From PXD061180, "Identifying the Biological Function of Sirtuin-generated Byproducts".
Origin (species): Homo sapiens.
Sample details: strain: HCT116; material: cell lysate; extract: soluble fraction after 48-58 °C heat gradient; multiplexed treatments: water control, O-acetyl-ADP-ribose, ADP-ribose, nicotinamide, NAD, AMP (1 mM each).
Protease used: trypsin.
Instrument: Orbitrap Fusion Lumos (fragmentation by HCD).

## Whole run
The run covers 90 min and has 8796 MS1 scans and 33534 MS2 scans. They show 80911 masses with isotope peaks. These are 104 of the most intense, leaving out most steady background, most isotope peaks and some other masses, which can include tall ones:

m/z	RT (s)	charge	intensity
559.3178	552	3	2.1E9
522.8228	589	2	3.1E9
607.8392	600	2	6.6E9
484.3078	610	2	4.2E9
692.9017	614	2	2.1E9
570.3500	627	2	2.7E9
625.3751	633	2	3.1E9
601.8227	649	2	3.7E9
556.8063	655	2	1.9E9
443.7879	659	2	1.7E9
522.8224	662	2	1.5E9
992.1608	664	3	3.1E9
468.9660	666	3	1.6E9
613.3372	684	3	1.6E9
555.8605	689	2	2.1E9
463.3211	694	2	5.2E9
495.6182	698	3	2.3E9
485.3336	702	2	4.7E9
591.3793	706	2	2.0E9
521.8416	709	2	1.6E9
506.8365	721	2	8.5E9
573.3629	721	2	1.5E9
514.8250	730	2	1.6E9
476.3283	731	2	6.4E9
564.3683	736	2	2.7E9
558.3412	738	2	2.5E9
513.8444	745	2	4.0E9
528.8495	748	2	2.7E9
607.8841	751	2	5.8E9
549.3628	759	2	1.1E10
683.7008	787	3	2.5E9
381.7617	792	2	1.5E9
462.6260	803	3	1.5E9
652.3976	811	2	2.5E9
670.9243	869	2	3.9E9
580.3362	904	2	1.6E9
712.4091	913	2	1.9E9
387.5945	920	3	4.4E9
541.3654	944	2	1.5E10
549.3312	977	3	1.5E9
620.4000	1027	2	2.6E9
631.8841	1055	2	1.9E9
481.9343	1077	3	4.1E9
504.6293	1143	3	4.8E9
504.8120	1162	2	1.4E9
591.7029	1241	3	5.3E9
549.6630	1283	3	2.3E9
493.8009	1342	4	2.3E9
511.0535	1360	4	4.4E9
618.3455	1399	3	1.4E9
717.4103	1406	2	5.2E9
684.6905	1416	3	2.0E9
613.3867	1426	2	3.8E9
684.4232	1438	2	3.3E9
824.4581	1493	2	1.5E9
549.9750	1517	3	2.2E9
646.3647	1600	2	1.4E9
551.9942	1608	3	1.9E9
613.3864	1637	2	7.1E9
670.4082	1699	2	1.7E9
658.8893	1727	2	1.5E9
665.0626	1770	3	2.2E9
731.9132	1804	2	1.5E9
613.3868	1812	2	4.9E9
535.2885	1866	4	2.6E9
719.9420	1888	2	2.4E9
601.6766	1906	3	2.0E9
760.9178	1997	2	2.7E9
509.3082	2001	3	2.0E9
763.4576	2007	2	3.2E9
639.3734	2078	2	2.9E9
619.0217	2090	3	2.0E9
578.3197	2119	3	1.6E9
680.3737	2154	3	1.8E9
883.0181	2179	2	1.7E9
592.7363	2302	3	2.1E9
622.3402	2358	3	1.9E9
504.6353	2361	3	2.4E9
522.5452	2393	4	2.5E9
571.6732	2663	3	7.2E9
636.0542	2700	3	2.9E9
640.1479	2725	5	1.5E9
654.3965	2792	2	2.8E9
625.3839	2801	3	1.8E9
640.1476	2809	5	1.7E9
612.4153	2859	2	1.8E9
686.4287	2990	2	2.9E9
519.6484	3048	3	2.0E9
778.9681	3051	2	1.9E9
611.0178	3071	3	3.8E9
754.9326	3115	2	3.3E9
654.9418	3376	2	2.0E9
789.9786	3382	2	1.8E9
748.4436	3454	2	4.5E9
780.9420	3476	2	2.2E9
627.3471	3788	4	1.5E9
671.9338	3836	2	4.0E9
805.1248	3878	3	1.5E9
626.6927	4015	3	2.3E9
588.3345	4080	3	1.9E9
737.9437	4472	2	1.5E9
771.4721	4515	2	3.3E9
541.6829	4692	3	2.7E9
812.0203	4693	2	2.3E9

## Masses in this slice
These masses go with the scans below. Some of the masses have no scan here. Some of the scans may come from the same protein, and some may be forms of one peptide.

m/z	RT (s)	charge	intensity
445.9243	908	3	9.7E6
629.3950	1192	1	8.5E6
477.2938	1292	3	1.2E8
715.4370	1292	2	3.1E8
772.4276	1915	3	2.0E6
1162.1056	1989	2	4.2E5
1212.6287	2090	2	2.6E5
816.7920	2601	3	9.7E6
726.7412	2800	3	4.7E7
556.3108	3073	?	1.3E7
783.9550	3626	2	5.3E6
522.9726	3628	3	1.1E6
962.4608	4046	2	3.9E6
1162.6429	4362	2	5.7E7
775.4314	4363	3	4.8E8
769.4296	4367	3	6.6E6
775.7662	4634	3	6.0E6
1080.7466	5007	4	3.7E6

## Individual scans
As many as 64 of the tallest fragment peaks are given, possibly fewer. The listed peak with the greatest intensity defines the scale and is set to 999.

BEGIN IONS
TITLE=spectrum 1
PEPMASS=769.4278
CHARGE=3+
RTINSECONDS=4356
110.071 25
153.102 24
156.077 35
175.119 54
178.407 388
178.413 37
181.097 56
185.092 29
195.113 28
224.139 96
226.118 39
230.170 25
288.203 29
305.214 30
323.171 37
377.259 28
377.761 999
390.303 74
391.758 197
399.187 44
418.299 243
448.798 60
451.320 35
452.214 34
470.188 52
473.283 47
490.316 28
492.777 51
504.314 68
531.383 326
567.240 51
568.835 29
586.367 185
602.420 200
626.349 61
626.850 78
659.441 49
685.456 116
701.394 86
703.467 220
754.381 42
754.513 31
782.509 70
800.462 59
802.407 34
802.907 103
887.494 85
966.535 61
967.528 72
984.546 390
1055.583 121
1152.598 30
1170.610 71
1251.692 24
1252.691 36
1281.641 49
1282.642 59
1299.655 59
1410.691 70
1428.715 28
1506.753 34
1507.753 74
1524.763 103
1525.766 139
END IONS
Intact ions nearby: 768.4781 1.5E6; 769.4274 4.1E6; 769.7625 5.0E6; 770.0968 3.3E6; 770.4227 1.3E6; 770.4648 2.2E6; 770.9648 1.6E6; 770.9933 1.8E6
Candidate: unknown

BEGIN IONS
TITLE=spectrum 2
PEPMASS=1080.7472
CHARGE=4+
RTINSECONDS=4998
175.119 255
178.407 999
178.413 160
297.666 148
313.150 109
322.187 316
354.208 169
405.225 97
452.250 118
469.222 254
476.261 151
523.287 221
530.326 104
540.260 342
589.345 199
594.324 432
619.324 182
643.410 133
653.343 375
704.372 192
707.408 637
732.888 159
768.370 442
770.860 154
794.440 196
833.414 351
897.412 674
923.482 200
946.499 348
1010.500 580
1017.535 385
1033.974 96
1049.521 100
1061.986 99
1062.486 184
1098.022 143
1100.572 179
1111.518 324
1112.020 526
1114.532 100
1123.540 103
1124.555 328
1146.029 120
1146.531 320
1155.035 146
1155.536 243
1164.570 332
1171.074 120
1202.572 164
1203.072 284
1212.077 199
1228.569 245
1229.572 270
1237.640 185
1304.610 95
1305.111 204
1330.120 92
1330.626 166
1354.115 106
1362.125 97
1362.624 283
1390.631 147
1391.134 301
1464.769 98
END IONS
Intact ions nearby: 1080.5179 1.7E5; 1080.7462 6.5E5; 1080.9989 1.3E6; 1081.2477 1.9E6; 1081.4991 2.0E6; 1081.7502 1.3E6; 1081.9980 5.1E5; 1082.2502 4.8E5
Candidate: (+304.21)-M(+15.99)AAISESNINLC(+57.02)GSHC(+57.02)GVSIGEDGPSQMALEDLAM(+31.99)FR
Posterior probability: 0.55
Alternative assignments: (+304.21)-M(+15.99)AAISESNINLC(+57.02)GSHC(+57.02)GVSIGEDGPSQM(+31.99)ALEDLAMFR (confidence 0.30)
From: Transketolase (TKT, P29401)
Ion assignments (best match): [(175.119, "y(1)"), (313.150, "int PSQ"), (322.187, "y(2)"), (452.250, "b(1)"), (523.287, "b(2)"), (530.326, "b(3)-64"), (540.260, "y(9)-18(2+)"), (594.324, "b(3)"), (643.410, "b(4)-64"), (707.408, "b(4)"), (770.860, "y(13)(2+)"), (794.440, "b(5)"), (923.482, "b(6)"), (1061.986, "b(17)(2+)"), (1062.486, "b(17)(2+)+i"), (1111.518, "b(18)(2+)"), (1112.020, "b(18)(2+)+i"), (1124.555, "b(8)"), (1146.029, "b(19)-18(2+)"), (1146.531, "b(19)-17(2+)"), (1155.035, "b(19)(2+)"), (1155.536, "b(19)(2+)+i"), (1202.572, "b(20)-18(2+)"), (1203.072, "b(20)-17(2+)"), (1228.569, "y(10)"), (1229.572, "y(10)+i"), (1237.640, "b(9)"), (1304.610, "b(22)(2+)"), (1305.111, "b(22)(2+)+i"), (1362.125, "b(23)(2+)"), (1362.624, "b(23)(2+)+i"), (1390.631, "b(24)(2+)"), (1391.134, "b(24)(2+)+i"), (1464.769, "b(11)")]

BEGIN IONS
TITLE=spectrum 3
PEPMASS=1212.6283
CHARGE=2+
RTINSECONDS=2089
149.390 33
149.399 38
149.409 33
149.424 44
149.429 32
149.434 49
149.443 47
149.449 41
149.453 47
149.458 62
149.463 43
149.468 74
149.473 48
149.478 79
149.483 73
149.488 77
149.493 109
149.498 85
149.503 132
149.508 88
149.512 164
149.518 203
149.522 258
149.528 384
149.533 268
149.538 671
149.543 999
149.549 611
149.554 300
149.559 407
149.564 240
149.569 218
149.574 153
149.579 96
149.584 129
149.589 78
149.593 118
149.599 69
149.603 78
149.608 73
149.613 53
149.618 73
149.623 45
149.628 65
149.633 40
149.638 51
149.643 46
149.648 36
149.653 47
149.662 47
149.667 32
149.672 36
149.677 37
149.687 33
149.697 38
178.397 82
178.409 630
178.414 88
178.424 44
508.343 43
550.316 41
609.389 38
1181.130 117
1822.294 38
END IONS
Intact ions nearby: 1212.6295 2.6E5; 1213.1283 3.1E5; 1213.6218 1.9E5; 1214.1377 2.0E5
Candidate: (+304.21)-TGSLGQGLGAAC(+57.02)GM(+15.99)AYTGK(+304.21)
Posterior probability: 0.30
Alternative assignments: none in contention
From: Transketolase (TKT, P29401), if the peptide is right
Ion assignments: [(508.343, "y(2)"), (550.316, "b(3)"), (609.389, "y(3)")]

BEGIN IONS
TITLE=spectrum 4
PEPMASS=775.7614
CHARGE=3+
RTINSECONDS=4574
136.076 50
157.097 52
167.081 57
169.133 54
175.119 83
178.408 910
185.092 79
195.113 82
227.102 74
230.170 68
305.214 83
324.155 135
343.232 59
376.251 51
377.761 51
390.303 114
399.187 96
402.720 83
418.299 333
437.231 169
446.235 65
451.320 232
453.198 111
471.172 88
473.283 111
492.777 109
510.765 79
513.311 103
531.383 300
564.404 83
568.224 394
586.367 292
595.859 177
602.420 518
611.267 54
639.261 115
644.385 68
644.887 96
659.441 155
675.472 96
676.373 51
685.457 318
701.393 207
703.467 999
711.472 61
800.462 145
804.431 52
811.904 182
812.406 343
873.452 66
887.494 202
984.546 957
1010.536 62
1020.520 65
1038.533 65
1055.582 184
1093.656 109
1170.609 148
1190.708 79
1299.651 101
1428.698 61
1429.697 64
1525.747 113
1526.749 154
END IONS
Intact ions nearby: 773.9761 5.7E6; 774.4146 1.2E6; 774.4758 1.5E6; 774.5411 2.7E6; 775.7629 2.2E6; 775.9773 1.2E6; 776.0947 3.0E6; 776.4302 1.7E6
Candidate: (+304.21)-ILATPPQ(+0.98)EDAPSVDIANIR
Posterior probability: 0.95
Alternative assignments: none in contention
From: Transketolase (TKT, P29401)
Ion assignments: [(157.097, "int PS-28"), (167.081, "int PS-18"), (175.119, "y(1)"), (185.092, "int PS"), (195.113, "int PP"), (227.102, "int PQ(+0.98)"), (305.214, "tag ion"), (324.155, "int PPQ(+0.98)"), (390.303, "a(1)"), (399.187, "int PSVD"), (418.299, "b(1)"), (453.198, "int PPQ(+0.98)E"), (471.172, "int PQ(+0.98)ED"), (473.283, "y(4)"), (492.777, "y(9)(2+)"), (531.383, "b(2)"), (568.224, "int PPQ(+0.98)ED"), (586.367, "y(5)"), (602.420, "b(3)"), (639.261, "int PPQ(+0.98)EDA"), (675.472, "a(4)"), (685.457, "b(4)-18"), (701.393, "y(6)"), (703.467, "b(4)"), (800.462, "y(7)"), (811.904, "y(15)(2+)"), (812.406, "y(15)(2+)+i"), (887.494, "y(8)"), (984.546, "y(9)"), (1055.582, "y(10)"), (1170.609, "y(11)"), (1299.651, "y(12)"), (1428.698, "y(13)"), (1429.697, "y(13)+i"), (1525.747, "y(14)"), (1526.749, "y(14)+i")]

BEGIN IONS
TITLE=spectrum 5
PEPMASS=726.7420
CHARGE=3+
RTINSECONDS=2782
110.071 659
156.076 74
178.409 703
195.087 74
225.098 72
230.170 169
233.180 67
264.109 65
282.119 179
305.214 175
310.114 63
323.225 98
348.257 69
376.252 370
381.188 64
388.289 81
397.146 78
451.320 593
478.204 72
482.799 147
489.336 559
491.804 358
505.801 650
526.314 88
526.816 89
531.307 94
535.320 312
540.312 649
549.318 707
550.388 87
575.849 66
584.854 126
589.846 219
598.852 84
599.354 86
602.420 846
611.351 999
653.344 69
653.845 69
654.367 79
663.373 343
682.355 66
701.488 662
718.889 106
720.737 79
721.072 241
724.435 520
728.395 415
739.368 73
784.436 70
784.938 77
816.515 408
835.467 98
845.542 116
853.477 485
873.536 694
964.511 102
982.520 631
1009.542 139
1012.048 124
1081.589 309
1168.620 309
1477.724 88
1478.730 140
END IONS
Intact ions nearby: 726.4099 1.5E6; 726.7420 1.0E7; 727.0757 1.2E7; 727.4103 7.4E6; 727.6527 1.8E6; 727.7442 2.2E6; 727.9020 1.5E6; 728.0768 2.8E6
Candidate: (+304.21)-AIIVDGHSVEELC(+57.02)K(+304.21)
Posterior probability: 0.99
Alternative assignments: none in contention
From: Transketolase (TKT, P29401)
Ion assignments: [(110.071, "imm(H)"), (195.087, "int GH"), (225.098, "int HS"), (264.109, "int GHS-18"), (282.119, "int GHS"), (305.214, "tag ion"), (310.114, "int DGH"), (348.257, "a(1)"), (376.252, "b(1)"), (381.188, "int GHSV"), (397.146, "int DGHS"), (451.320, "y(1)"), (489.336, "b(2)"), (505.801, "b(7)(2+)"), (540.312, "b(8)-18(2+)"), (549.318, "b(8)(2+)"), (589.846, "b(9)-18(2+)"), (598.852, "b(9)(2+)"), (599.354, "b(9)(2+)+i"), (602.420, "b(3)"), (611.351, "y(2)"), (653.344, "y(8)(2+)"), (653.845, "y(8)(2+)+i"), (654.367, "b(10)-18(2+)"), (663.373, "b(10)(2+)"), (701.488, "b(4)"), (718.889, "b(11)-18(2+)"), (720.737, "p-18(3+)"), (721.072, "p-17(3+)"), (724.435, "y(3)"), (739.368, "y(10)(2+)"), (784.436, "b(12)(2+)"), (784.938, "b(12)(2+)+i"), (816.515, "b(5)"), (835.467, "y(4)-18"), (845.542, "a(6)"), (853.477, "y(4)"), (873.536, "b(6)"), (964.511, "y(5)-18"), (982.520, "y(5)"), (1081.589, "y(6)"), (1168.620, "y(7)"), (1477.724, "y(10)"), (1478.730, "y(10)+i")]

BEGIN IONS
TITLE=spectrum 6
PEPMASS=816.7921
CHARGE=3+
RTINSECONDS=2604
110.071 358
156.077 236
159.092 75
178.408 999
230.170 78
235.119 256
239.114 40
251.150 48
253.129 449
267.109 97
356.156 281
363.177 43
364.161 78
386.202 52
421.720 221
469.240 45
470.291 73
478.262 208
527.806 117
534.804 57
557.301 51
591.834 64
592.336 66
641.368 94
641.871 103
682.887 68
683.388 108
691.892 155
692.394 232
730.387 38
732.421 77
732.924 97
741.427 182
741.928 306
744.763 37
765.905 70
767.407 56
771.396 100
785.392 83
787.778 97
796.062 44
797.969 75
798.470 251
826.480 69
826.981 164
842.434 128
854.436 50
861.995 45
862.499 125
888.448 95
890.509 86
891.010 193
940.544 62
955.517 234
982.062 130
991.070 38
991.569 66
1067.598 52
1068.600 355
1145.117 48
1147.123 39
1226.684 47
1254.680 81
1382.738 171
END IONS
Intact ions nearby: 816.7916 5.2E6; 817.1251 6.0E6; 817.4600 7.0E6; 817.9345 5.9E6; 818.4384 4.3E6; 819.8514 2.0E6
Candidate: (+304.21)-SK(+304.21)DDQVTVIGAGVTLHEA
Posterior probability: 0.99
Alternative assignments: none in contention
From: Transketolase (TKT, P29401)
Ion assignments: [(110.071, "imm(H)"), (356.156, "y(3)"), (469.240, "y(4)"), (470.291, "b(3)(2+)"), (527.806, "b(4)(2+)"), (591.834, "b(5)(2+)"), (592.336, "b(5)(2+)+i"), (641.368, "b(6)(2+)"), (641.871, "b(6)(2+)+i"), (682.887, "b(7)-18(2+)"), (683.388, "b(7)-18(2+)+i"), (691.892, "b(7)(2+)"), (692.394, "b(7)(2+)+i"), (732.421, "b(8)-18(2+)"), (732.924, "b(8)-18(2+)+i"), (741.427, "b(8)(2+)"), (741.928, "b(8)(2+)+i"), (797.969, "b(9)(2+)"), (826.480, "b(10)(2+)"), (854.436, "y(9)"), (861.995, "b(11)(2+)"), (890.509, "b(12)(2+)"), (982.062, "b(14)-17(2+)")]

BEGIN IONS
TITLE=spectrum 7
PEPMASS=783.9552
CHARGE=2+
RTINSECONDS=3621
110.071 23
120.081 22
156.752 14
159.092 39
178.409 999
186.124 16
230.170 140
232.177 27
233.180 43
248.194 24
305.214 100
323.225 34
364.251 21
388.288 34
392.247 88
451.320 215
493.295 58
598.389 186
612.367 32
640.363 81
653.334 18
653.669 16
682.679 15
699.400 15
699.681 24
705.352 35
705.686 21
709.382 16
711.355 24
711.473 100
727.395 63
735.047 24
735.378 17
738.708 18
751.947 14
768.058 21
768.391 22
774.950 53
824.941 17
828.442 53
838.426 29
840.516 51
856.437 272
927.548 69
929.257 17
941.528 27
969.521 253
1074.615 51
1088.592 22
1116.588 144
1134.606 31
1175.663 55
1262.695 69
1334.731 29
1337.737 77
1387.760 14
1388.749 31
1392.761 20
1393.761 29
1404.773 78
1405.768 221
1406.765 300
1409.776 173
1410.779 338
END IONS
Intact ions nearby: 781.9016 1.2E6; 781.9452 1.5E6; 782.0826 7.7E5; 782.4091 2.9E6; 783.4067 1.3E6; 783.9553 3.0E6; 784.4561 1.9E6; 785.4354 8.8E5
Candidate: (+304.21)-STFSEIFK(+304.21)
Posterior probability: 0.99
Alternative assignments: none in contention
From: Transketolase (TKT, P29401)
Ion assignments: [(120.081, "imm(F)"), (305.214, "tag ion"), (364.251, "a(1)"), (392.247, "b(1)"), (451.320, "y(1)"), (493.295, "b(2)"), (598.389, "y(2)"), (612.367, "a(3)"), (640.363, "b(3)"), (699.400, "a(4)"), (709.382, "b(4)-18"), (711.473, "y(3)"), (727.395, "b(4)"), (774.950, "p-18(2+)"), (828.442, "a(5)"), (838.426, "b(5)-18"), (840.516, "y(4)"), (856.437, "b(5)"), (927.548, "y(5)"), (941.528, "a(6)"), (969.521, "b(6)"), (1074.615, "y(6)"), (1088.592, "a(7)"), (1116.588, "b(7)"), (1175.663, "y(7)")]

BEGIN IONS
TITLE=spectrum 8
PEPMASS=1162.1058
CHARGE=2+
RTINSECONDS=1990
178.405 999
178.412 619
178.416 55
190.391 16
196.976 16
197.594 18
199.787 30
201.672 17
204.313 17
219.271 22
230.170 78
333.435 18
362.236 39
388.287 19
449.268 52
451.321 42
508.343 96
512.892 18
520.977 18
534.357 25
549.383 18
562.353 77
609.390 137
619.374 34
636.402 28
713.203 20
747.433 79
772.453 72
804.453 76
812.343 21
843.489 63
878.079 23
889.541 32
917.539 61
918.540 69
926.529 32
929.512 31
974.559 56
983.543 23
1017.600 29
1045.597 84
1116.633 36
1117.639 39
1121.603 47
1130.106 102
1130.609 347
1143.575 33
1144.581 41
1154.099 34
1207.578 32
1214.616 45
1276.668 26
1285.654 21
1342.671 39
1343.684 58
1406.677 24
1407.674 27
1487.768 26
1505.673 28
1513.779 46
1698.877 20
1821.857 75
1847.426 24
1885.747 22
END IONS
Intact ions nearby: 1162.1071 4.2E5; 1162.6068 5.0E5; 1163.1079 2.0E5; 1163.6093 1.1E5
Candidate: (+304.21)-GSLGQGLGAAC(+57.02)GM(+15.99)AYTGK(+304.21)
Posterior probability: 0.99
Alternative assignments: none in contention
From: Transketolase (TKT, P29401)
Ion assignments: [(362.236, "b(1)"), (449.268, "b(2)"), (451.321, "y(1)"), (508.343, "y(2)"), (534.357, "a(3)"), (562.353, "b(3)"), (609.390, "y(3)"), (619.374, "b(4)"), (747.433, "b(5)"), (772.453, "y(4)"), (804.453, "b(6)"), (843.489, "y(5)"), (889.541, "a(7)"), (917.539, "b(7)"), (918.540, "b(7)+i"), (926.529, "y(6)-64"), (974.559, "b(8)"), (983.543, "y(7)-64"), (1017.600, "a(9)"), (1045.597, "b(9)"), (1116.633, "b(10)"), (1117.639, "b(10)+i"), (1130.106, "p-64(2+)"), (1143.575, "y(8)-64"), (1144.581, "y(8)-64+i"), (1207.578, "y(8)"), (1214.616, "y(9)-64"), (1276.668, "b(11)"), (1285.654, "y(10)-64"), (1342.671, "y(11)-64"), (1343.684, "y(11)-64+i"), (1406.677, "y(11)"), (1407.674, "y(11)+i"), (1487.768, "b(14)-64")]

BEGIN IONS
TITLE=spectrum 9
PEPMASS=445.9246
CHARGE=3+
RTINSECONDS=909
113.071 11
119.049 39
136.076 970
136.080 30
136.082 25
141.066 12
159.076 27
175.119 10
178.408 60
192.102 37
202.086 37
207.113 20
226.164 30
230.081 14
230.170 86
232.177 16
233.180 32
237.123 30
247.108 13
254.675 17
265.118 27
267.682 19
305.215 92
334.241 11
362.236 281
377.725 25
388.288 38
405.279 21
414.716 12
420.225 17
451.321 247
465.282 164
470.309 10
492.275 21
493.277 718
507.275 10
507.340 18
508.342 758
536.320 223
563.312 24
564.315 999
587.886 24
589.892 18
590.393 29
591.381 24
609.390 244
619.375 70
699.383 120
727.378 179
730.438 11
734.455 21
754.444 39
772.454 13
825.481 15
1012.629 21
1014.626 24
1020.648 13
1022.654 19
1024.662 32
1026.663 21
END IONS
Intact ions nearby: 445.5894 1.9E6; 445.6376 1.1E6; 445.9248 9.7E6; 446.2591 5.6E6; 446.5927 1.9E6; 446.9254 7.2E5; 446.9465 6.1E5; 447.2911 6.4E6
Relative to scan 8, this peptide measures about 987.45 Da lighter. The peaks in common include that scan's b(1), y(1), y(2), y(3) and y(4).
Candidate: (+304.21)-GMAYTGK(+304.21)
Posterior probability: 0.99
Alternative assignments: none in contention
From: Transketolase (TKT, P29401) (or a close relative)
Ion assignments: [(136.076, "imm(Y)"), (141.066, "int TG-18"), (159.076, "int TG"), (226.164, "y(1)(2+)"), (237.123, "int YT-28"), (247.108, "int YT-18"), (254.675, "y(2)(2+)"), (265.118, "int YT"), (305.215, "tag ion"), (334.241, "a(1)"), (362.236, "b(1)"), (377.725, "y(4)-18(2+)"), (451.321, "y(1)"), (465.282, "a(2)"), (493.277, "b(2)"), (508.342, "y(2)"), (536.320, "a(3)"), (564.315, "b(3)"), (591.381, "y(3)-18"), (609.390, "y(3)"), (699.383, "a(4)"), (727.378, "b(4)"), (754.444, "y(4)-18"), (772.454, "y(4)"), (825.481, "y(5)-18")]

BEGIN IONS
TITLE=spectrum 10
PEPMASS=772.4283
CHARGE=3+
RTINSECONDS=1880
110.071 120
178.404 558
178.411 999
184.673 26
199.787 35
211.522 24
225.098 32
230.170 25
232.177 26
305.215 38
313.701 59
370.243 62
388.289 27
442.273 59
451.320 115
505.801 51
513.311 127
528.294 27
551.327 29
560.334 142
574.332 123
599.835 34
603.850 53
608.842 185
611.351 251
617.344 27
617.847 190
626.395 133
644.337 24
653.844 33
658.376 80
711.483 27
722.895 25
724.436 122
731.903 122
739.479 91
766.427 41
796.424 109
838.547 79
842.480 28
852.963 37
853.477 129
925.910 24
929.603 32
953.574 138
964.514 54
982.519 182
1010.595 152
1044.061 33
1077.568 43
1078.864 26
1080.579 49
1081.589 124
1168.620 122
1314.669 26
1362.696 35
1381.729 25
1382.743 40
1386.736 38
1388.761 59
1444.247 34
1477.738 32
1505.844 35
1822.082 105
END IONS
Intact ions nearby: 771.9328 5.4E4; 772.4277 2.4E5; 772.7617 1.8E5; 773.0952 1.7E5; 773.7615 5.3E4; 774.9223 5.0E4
Compared with scan 5, this peptide measures about 137.06 Da heavier. Recurring here: scan 5's y(1), y(2), y(3), y(4), y(5), y(6), y(7) and y(10). Moved by the same mass: scan 5's b(1) to 513.311 (b(2) here), b(2) to 626.395 (b(3) here), b(3) to 739.479 (b(4) here), b(4) to 838.547 (b(5) here), b(5) to 953.574 (b(6) here).
Candidate: (+304.21)-HAIIVDGHSVEELC(+57.02)K(+304.21)
Posterior probability: 0.99
Alternative assignments: none in contention
From: Transketolase (TKT, P29401)
Ion assignments: [(110.071, "imm(H)"), (225.098, "int HS"), (305.215, "tag ion"), (313.701, "b(3)(2+)"), (370.243, "b(4)(2+)"), (442.273, "b(1)"), (451.320, "y(1)"), (505.801, "b(7)(2+)"), (513.311, "b(2)"), (574.332, "b(8)(2+)"), (608.842, "b(9)-18(2+)"), (611.351, "y(2)"), (617.847, "b(9)(2+)"), (626.395, "b(3)"), (644.337, "y(8)-18(2+)"), (658.376, "b(10)-18(2+)"), (711.483, "a(4)"), (722.895, "b(11)-18(2+)"), (724.436, "y(3)"), (731.903, "b(11)(2+)"), (739.479, "b(4)"), (766.427, "p-18(3+)"), (796.424, "b(12)(2+)"), (838.547, "b(5)"), (852.963, "b(13)(2+)"), (853.477, "y(4)"), (953.574, "b(6)"), (964.514, "y(5)-18"), (982.519, "y(5)"), (1010.595, "b(7)"), (1081.589, "y(6)"), (1168.620, "y(7)"), (1362.696, "y(9)"), (1477.738, "y(10)")]

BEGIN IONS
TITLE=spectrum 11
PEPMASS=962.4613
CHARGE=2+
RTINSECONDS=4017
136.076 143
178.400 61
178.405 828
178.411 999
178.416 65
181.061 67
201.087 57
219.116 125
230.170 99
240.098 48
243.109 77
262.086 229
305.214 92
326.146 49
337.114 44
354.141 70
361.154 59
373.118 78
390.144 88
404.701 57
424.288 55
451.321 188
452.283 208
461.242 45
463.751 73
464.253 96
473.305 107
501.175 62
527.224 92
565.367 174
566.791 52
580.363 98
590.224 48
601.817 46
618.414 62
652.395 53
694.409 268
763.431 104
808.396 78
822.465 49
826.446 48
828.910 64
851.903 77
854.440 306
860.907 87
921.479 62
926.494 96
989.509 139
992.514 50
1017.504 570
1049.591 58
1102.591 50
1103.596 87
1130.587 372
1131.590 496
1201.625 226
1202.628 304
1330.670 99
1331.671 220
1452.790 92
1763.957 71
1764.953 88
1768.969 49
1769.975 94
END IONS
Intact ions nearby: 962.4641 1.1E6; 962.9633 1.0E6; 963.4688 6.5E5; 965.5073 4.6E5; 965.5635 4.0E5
Candidate: (+304.21)-FIEC(+57.02)YIAEQNM(+15.99)VS
Posterior probability: 0.99
Alternative assignments: none in contention
From: Transketolase (TKT, P29401)
Ion assignments: [(136.076, "imm(Y)"), (305.214, "tag ion"), (361.154, "int NM(+15.99)V"), (390.144, "int QNM(+15.99)"), (424.288, "a(1)"), (452.283, "b(1)"), (565.367, "b(2)"), (694.409, "b(3)"), (826.446, "a(4)"), (854.440, "b(4)"), (989.509, "a(5)"), (1017.504, "b(5)"), (1102.591, "a(6)"), (1130.587, "b(6)"), (1131.590, "b(6)+i"), (1201.625, "b(7)"), (1202.628, "b(7)+i"), (1330.670, "b(8)")]

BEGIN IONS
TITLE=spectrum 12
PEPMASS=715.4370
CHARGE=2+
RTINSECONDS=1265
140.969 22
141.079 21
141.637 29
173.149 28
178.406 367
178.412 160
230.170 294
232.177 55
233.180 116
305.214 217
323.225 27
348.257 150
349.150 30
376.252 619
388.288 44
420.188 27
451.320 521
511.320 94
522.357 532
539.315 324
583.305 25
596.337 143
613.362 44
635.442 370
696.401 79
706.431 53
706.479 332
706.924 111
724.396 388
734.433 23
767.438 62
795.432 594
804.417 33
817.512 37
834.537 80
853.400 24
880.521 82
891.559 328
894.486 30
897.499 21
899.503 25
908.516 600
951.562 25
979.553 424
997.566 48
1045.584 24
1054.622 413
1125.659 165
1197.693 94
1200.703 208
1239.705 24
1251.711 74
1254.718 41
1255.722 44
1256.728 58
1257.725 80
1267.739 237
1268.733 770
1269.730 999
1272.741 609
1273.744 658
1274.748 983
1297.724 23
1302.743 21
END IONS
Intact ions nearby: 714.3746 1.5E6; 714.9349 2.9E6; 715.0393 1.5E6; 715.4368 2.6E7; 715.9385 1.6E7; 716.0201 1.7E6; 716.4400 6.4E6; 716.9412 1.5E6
Candidate: (+304.21)-AYGQALAK(+304.21)
Posterior probability: 0.99
Alternative assignments: none in contention
From: Transketolase (TKT, P29401)
Ion assignments: [(305.214, "tag ion"), (348.257, "a(1)"), (349.150, "int YGQ"), (376.252, "b(1)"), (420.188, "int YGQA"), (451.320, "y(1)"), (511.320, "a(2)"), (522.357, "y(2)"), (539.315, "b(2)"), (596.337, "b(3)"), (635.442, "y(3)"), (696.401, "a(4)"), (706.431, "p-18(2+)"), (706.479, "y(4)"), (706.924, "p-17(2+)"), (724.396, "b(4)"), (767.438, "a(5)"), (795.432, "b(5)"), (817.512, "y(5)-17"), (834.537, "y(5)"), (880.521, "a(6)"), (891.559, "y(6)"), (908.516, "b(6)"), (951.562, "a(7)"), (979.553, "b(7)"), (1054.622, "y(7)")]

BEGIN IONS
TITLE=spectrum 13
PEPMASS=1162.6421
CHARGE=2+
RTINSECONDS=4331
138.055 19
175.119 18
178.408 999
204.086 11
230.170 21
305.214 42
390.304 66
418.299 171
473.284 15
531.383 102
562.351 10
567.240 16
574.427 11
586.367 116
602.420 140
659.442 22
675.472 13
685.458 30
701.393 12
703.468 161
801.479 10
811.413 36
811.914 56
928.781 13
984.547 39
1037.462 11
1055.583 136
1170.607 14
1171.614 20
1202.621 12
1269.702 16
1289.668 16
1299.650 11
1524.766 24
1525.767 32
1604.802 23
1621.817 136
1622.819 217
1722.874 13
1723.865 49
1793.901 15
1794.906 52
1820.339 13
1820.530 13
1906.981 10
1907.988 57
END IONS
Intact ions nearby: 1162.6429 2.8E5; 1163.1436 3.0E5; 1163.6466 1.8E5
Relative to scan 4, this peptide measures about 0.99 Da lighter. Recurring here: that scan's y(1), y(4), y(5), y(6), y(9), y(10), y(11) and y(12). Shifted by that mass, divided by the ion's charge: scan 4's y(14) to 1524.766, y(15)(2+) to 811.413.
Candidate: (+304.21)-ILATPPQEDAPSVDIANIR
Posterior probability: 0.99
Alternative assignments: none in contention
From: Transketolase (TKT, P29401)
Ion assignments: [(175.119, "y(1)"), (305.214, "tag ion"), (390.304, "a(1)"), (418.299, "b(1)"), (473.284, "y(4)"), (531.383, "b(2)"), (567.240, "int PPQED"), (574.427, "a(3)"), (586.367, "y(5)"), (602.420, "b(3)"), (675.472, "a(4)"), (685.458, "b(4)-18"), (701.393, "y(6)"), (703.468, "b(4)"), (811.413, "y(15)(2+)"), (811.914, "y(15)(2+)+i"), (984.547, "y(9)"), (1055.583, "y(10)"), (1170.607, "y(11)"), (1171.614, "y(11)+i"), (1269.702, "b(9)"), (1299.650, "y(12)"), (1524.766, "y(14)"), (1525.767, "y(14)+i"), (1604.802, "y(15)-17"), (1621.817, "y(15)"), (1622.819, "y(15)+i"), (1722.874, "y(16)"), (1793.901, "y(17)"), (1906.981, "y(18)")]

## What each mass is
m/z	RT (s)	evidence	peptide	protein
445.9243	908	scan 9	(+304.21)-GMAYTGK(+304.21)	TKT (or a close relative)
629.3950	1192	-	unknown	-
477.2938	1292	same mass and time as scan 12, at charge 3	(+304.21)-AYGQALAK(+304.21)	TKT
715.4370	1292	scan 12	(+304.21)-AYGQALAK(+304.21)	TKT
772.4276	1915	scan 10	(+304.21)-HAIIVDGHSVEELC(+57.02)K(+304.21)	TKT
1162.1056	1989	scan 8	(+304.21)-GSLGQGLGAAC(+57.02)GM(+15.99)AYTGK(+304.21)	TKT
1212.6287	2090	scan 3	(+304.21)-TGSLGQGLGAAC(+57.02)GM(+15.99)AYTGK(+304.21) (only a guess)	TKT, if the peptide is right
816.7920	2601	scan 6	(+304.21)-SK(+304.21)DDQVTVIGAGVTLHEA	TKT
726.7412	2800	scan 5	(+304.21)-AIIVDGHSVEELC(+57.02)K(+304.21)	TKT
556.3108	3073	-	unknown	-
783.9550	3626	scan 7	(+304.21)-STFSEIFK(+304.21)	TKT
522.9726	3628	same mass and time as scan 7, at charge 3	(+304.21)-STFSEIFK(+304.21)	TKT
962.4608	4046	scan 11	(+304.21)-FIEC(+57.02)YIAEQNM(+15.99)VS	TKT
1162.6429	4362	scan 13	(+304.21)-ILATPPQEDAPSVDIANIR	TKT
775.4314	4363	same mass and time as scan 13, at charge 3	(+304.21)-ILATPPQEDAPSVDIANIR	TKT
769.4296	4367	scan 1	unknown	-
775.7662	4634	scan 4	(+304.21)-ILATPPQ(+0.98)EDAPSVDIANIR	TKT
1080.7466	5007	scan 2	(+304.21)-M(+15.99)AAISESNINLC(+57.02)GSHC(+57.02)GVSIGEDGPSQMALEDLAM(+31.99)FR (site uncertain)	TKT

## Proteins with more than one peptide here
- Scans 2, 4, 5, 6, 7, 8, 9, 10, 11, 12 and 13: 10 peptides of Transketolase (TKT, P29401). These scans cover residues 123-140, 212-226, 284-302, 320-327, 345-352, 359-371, 402-438 and 498-515 of its 623 residues. 1 of the peptides could also come from a close relative. Scan 3 may belong here too.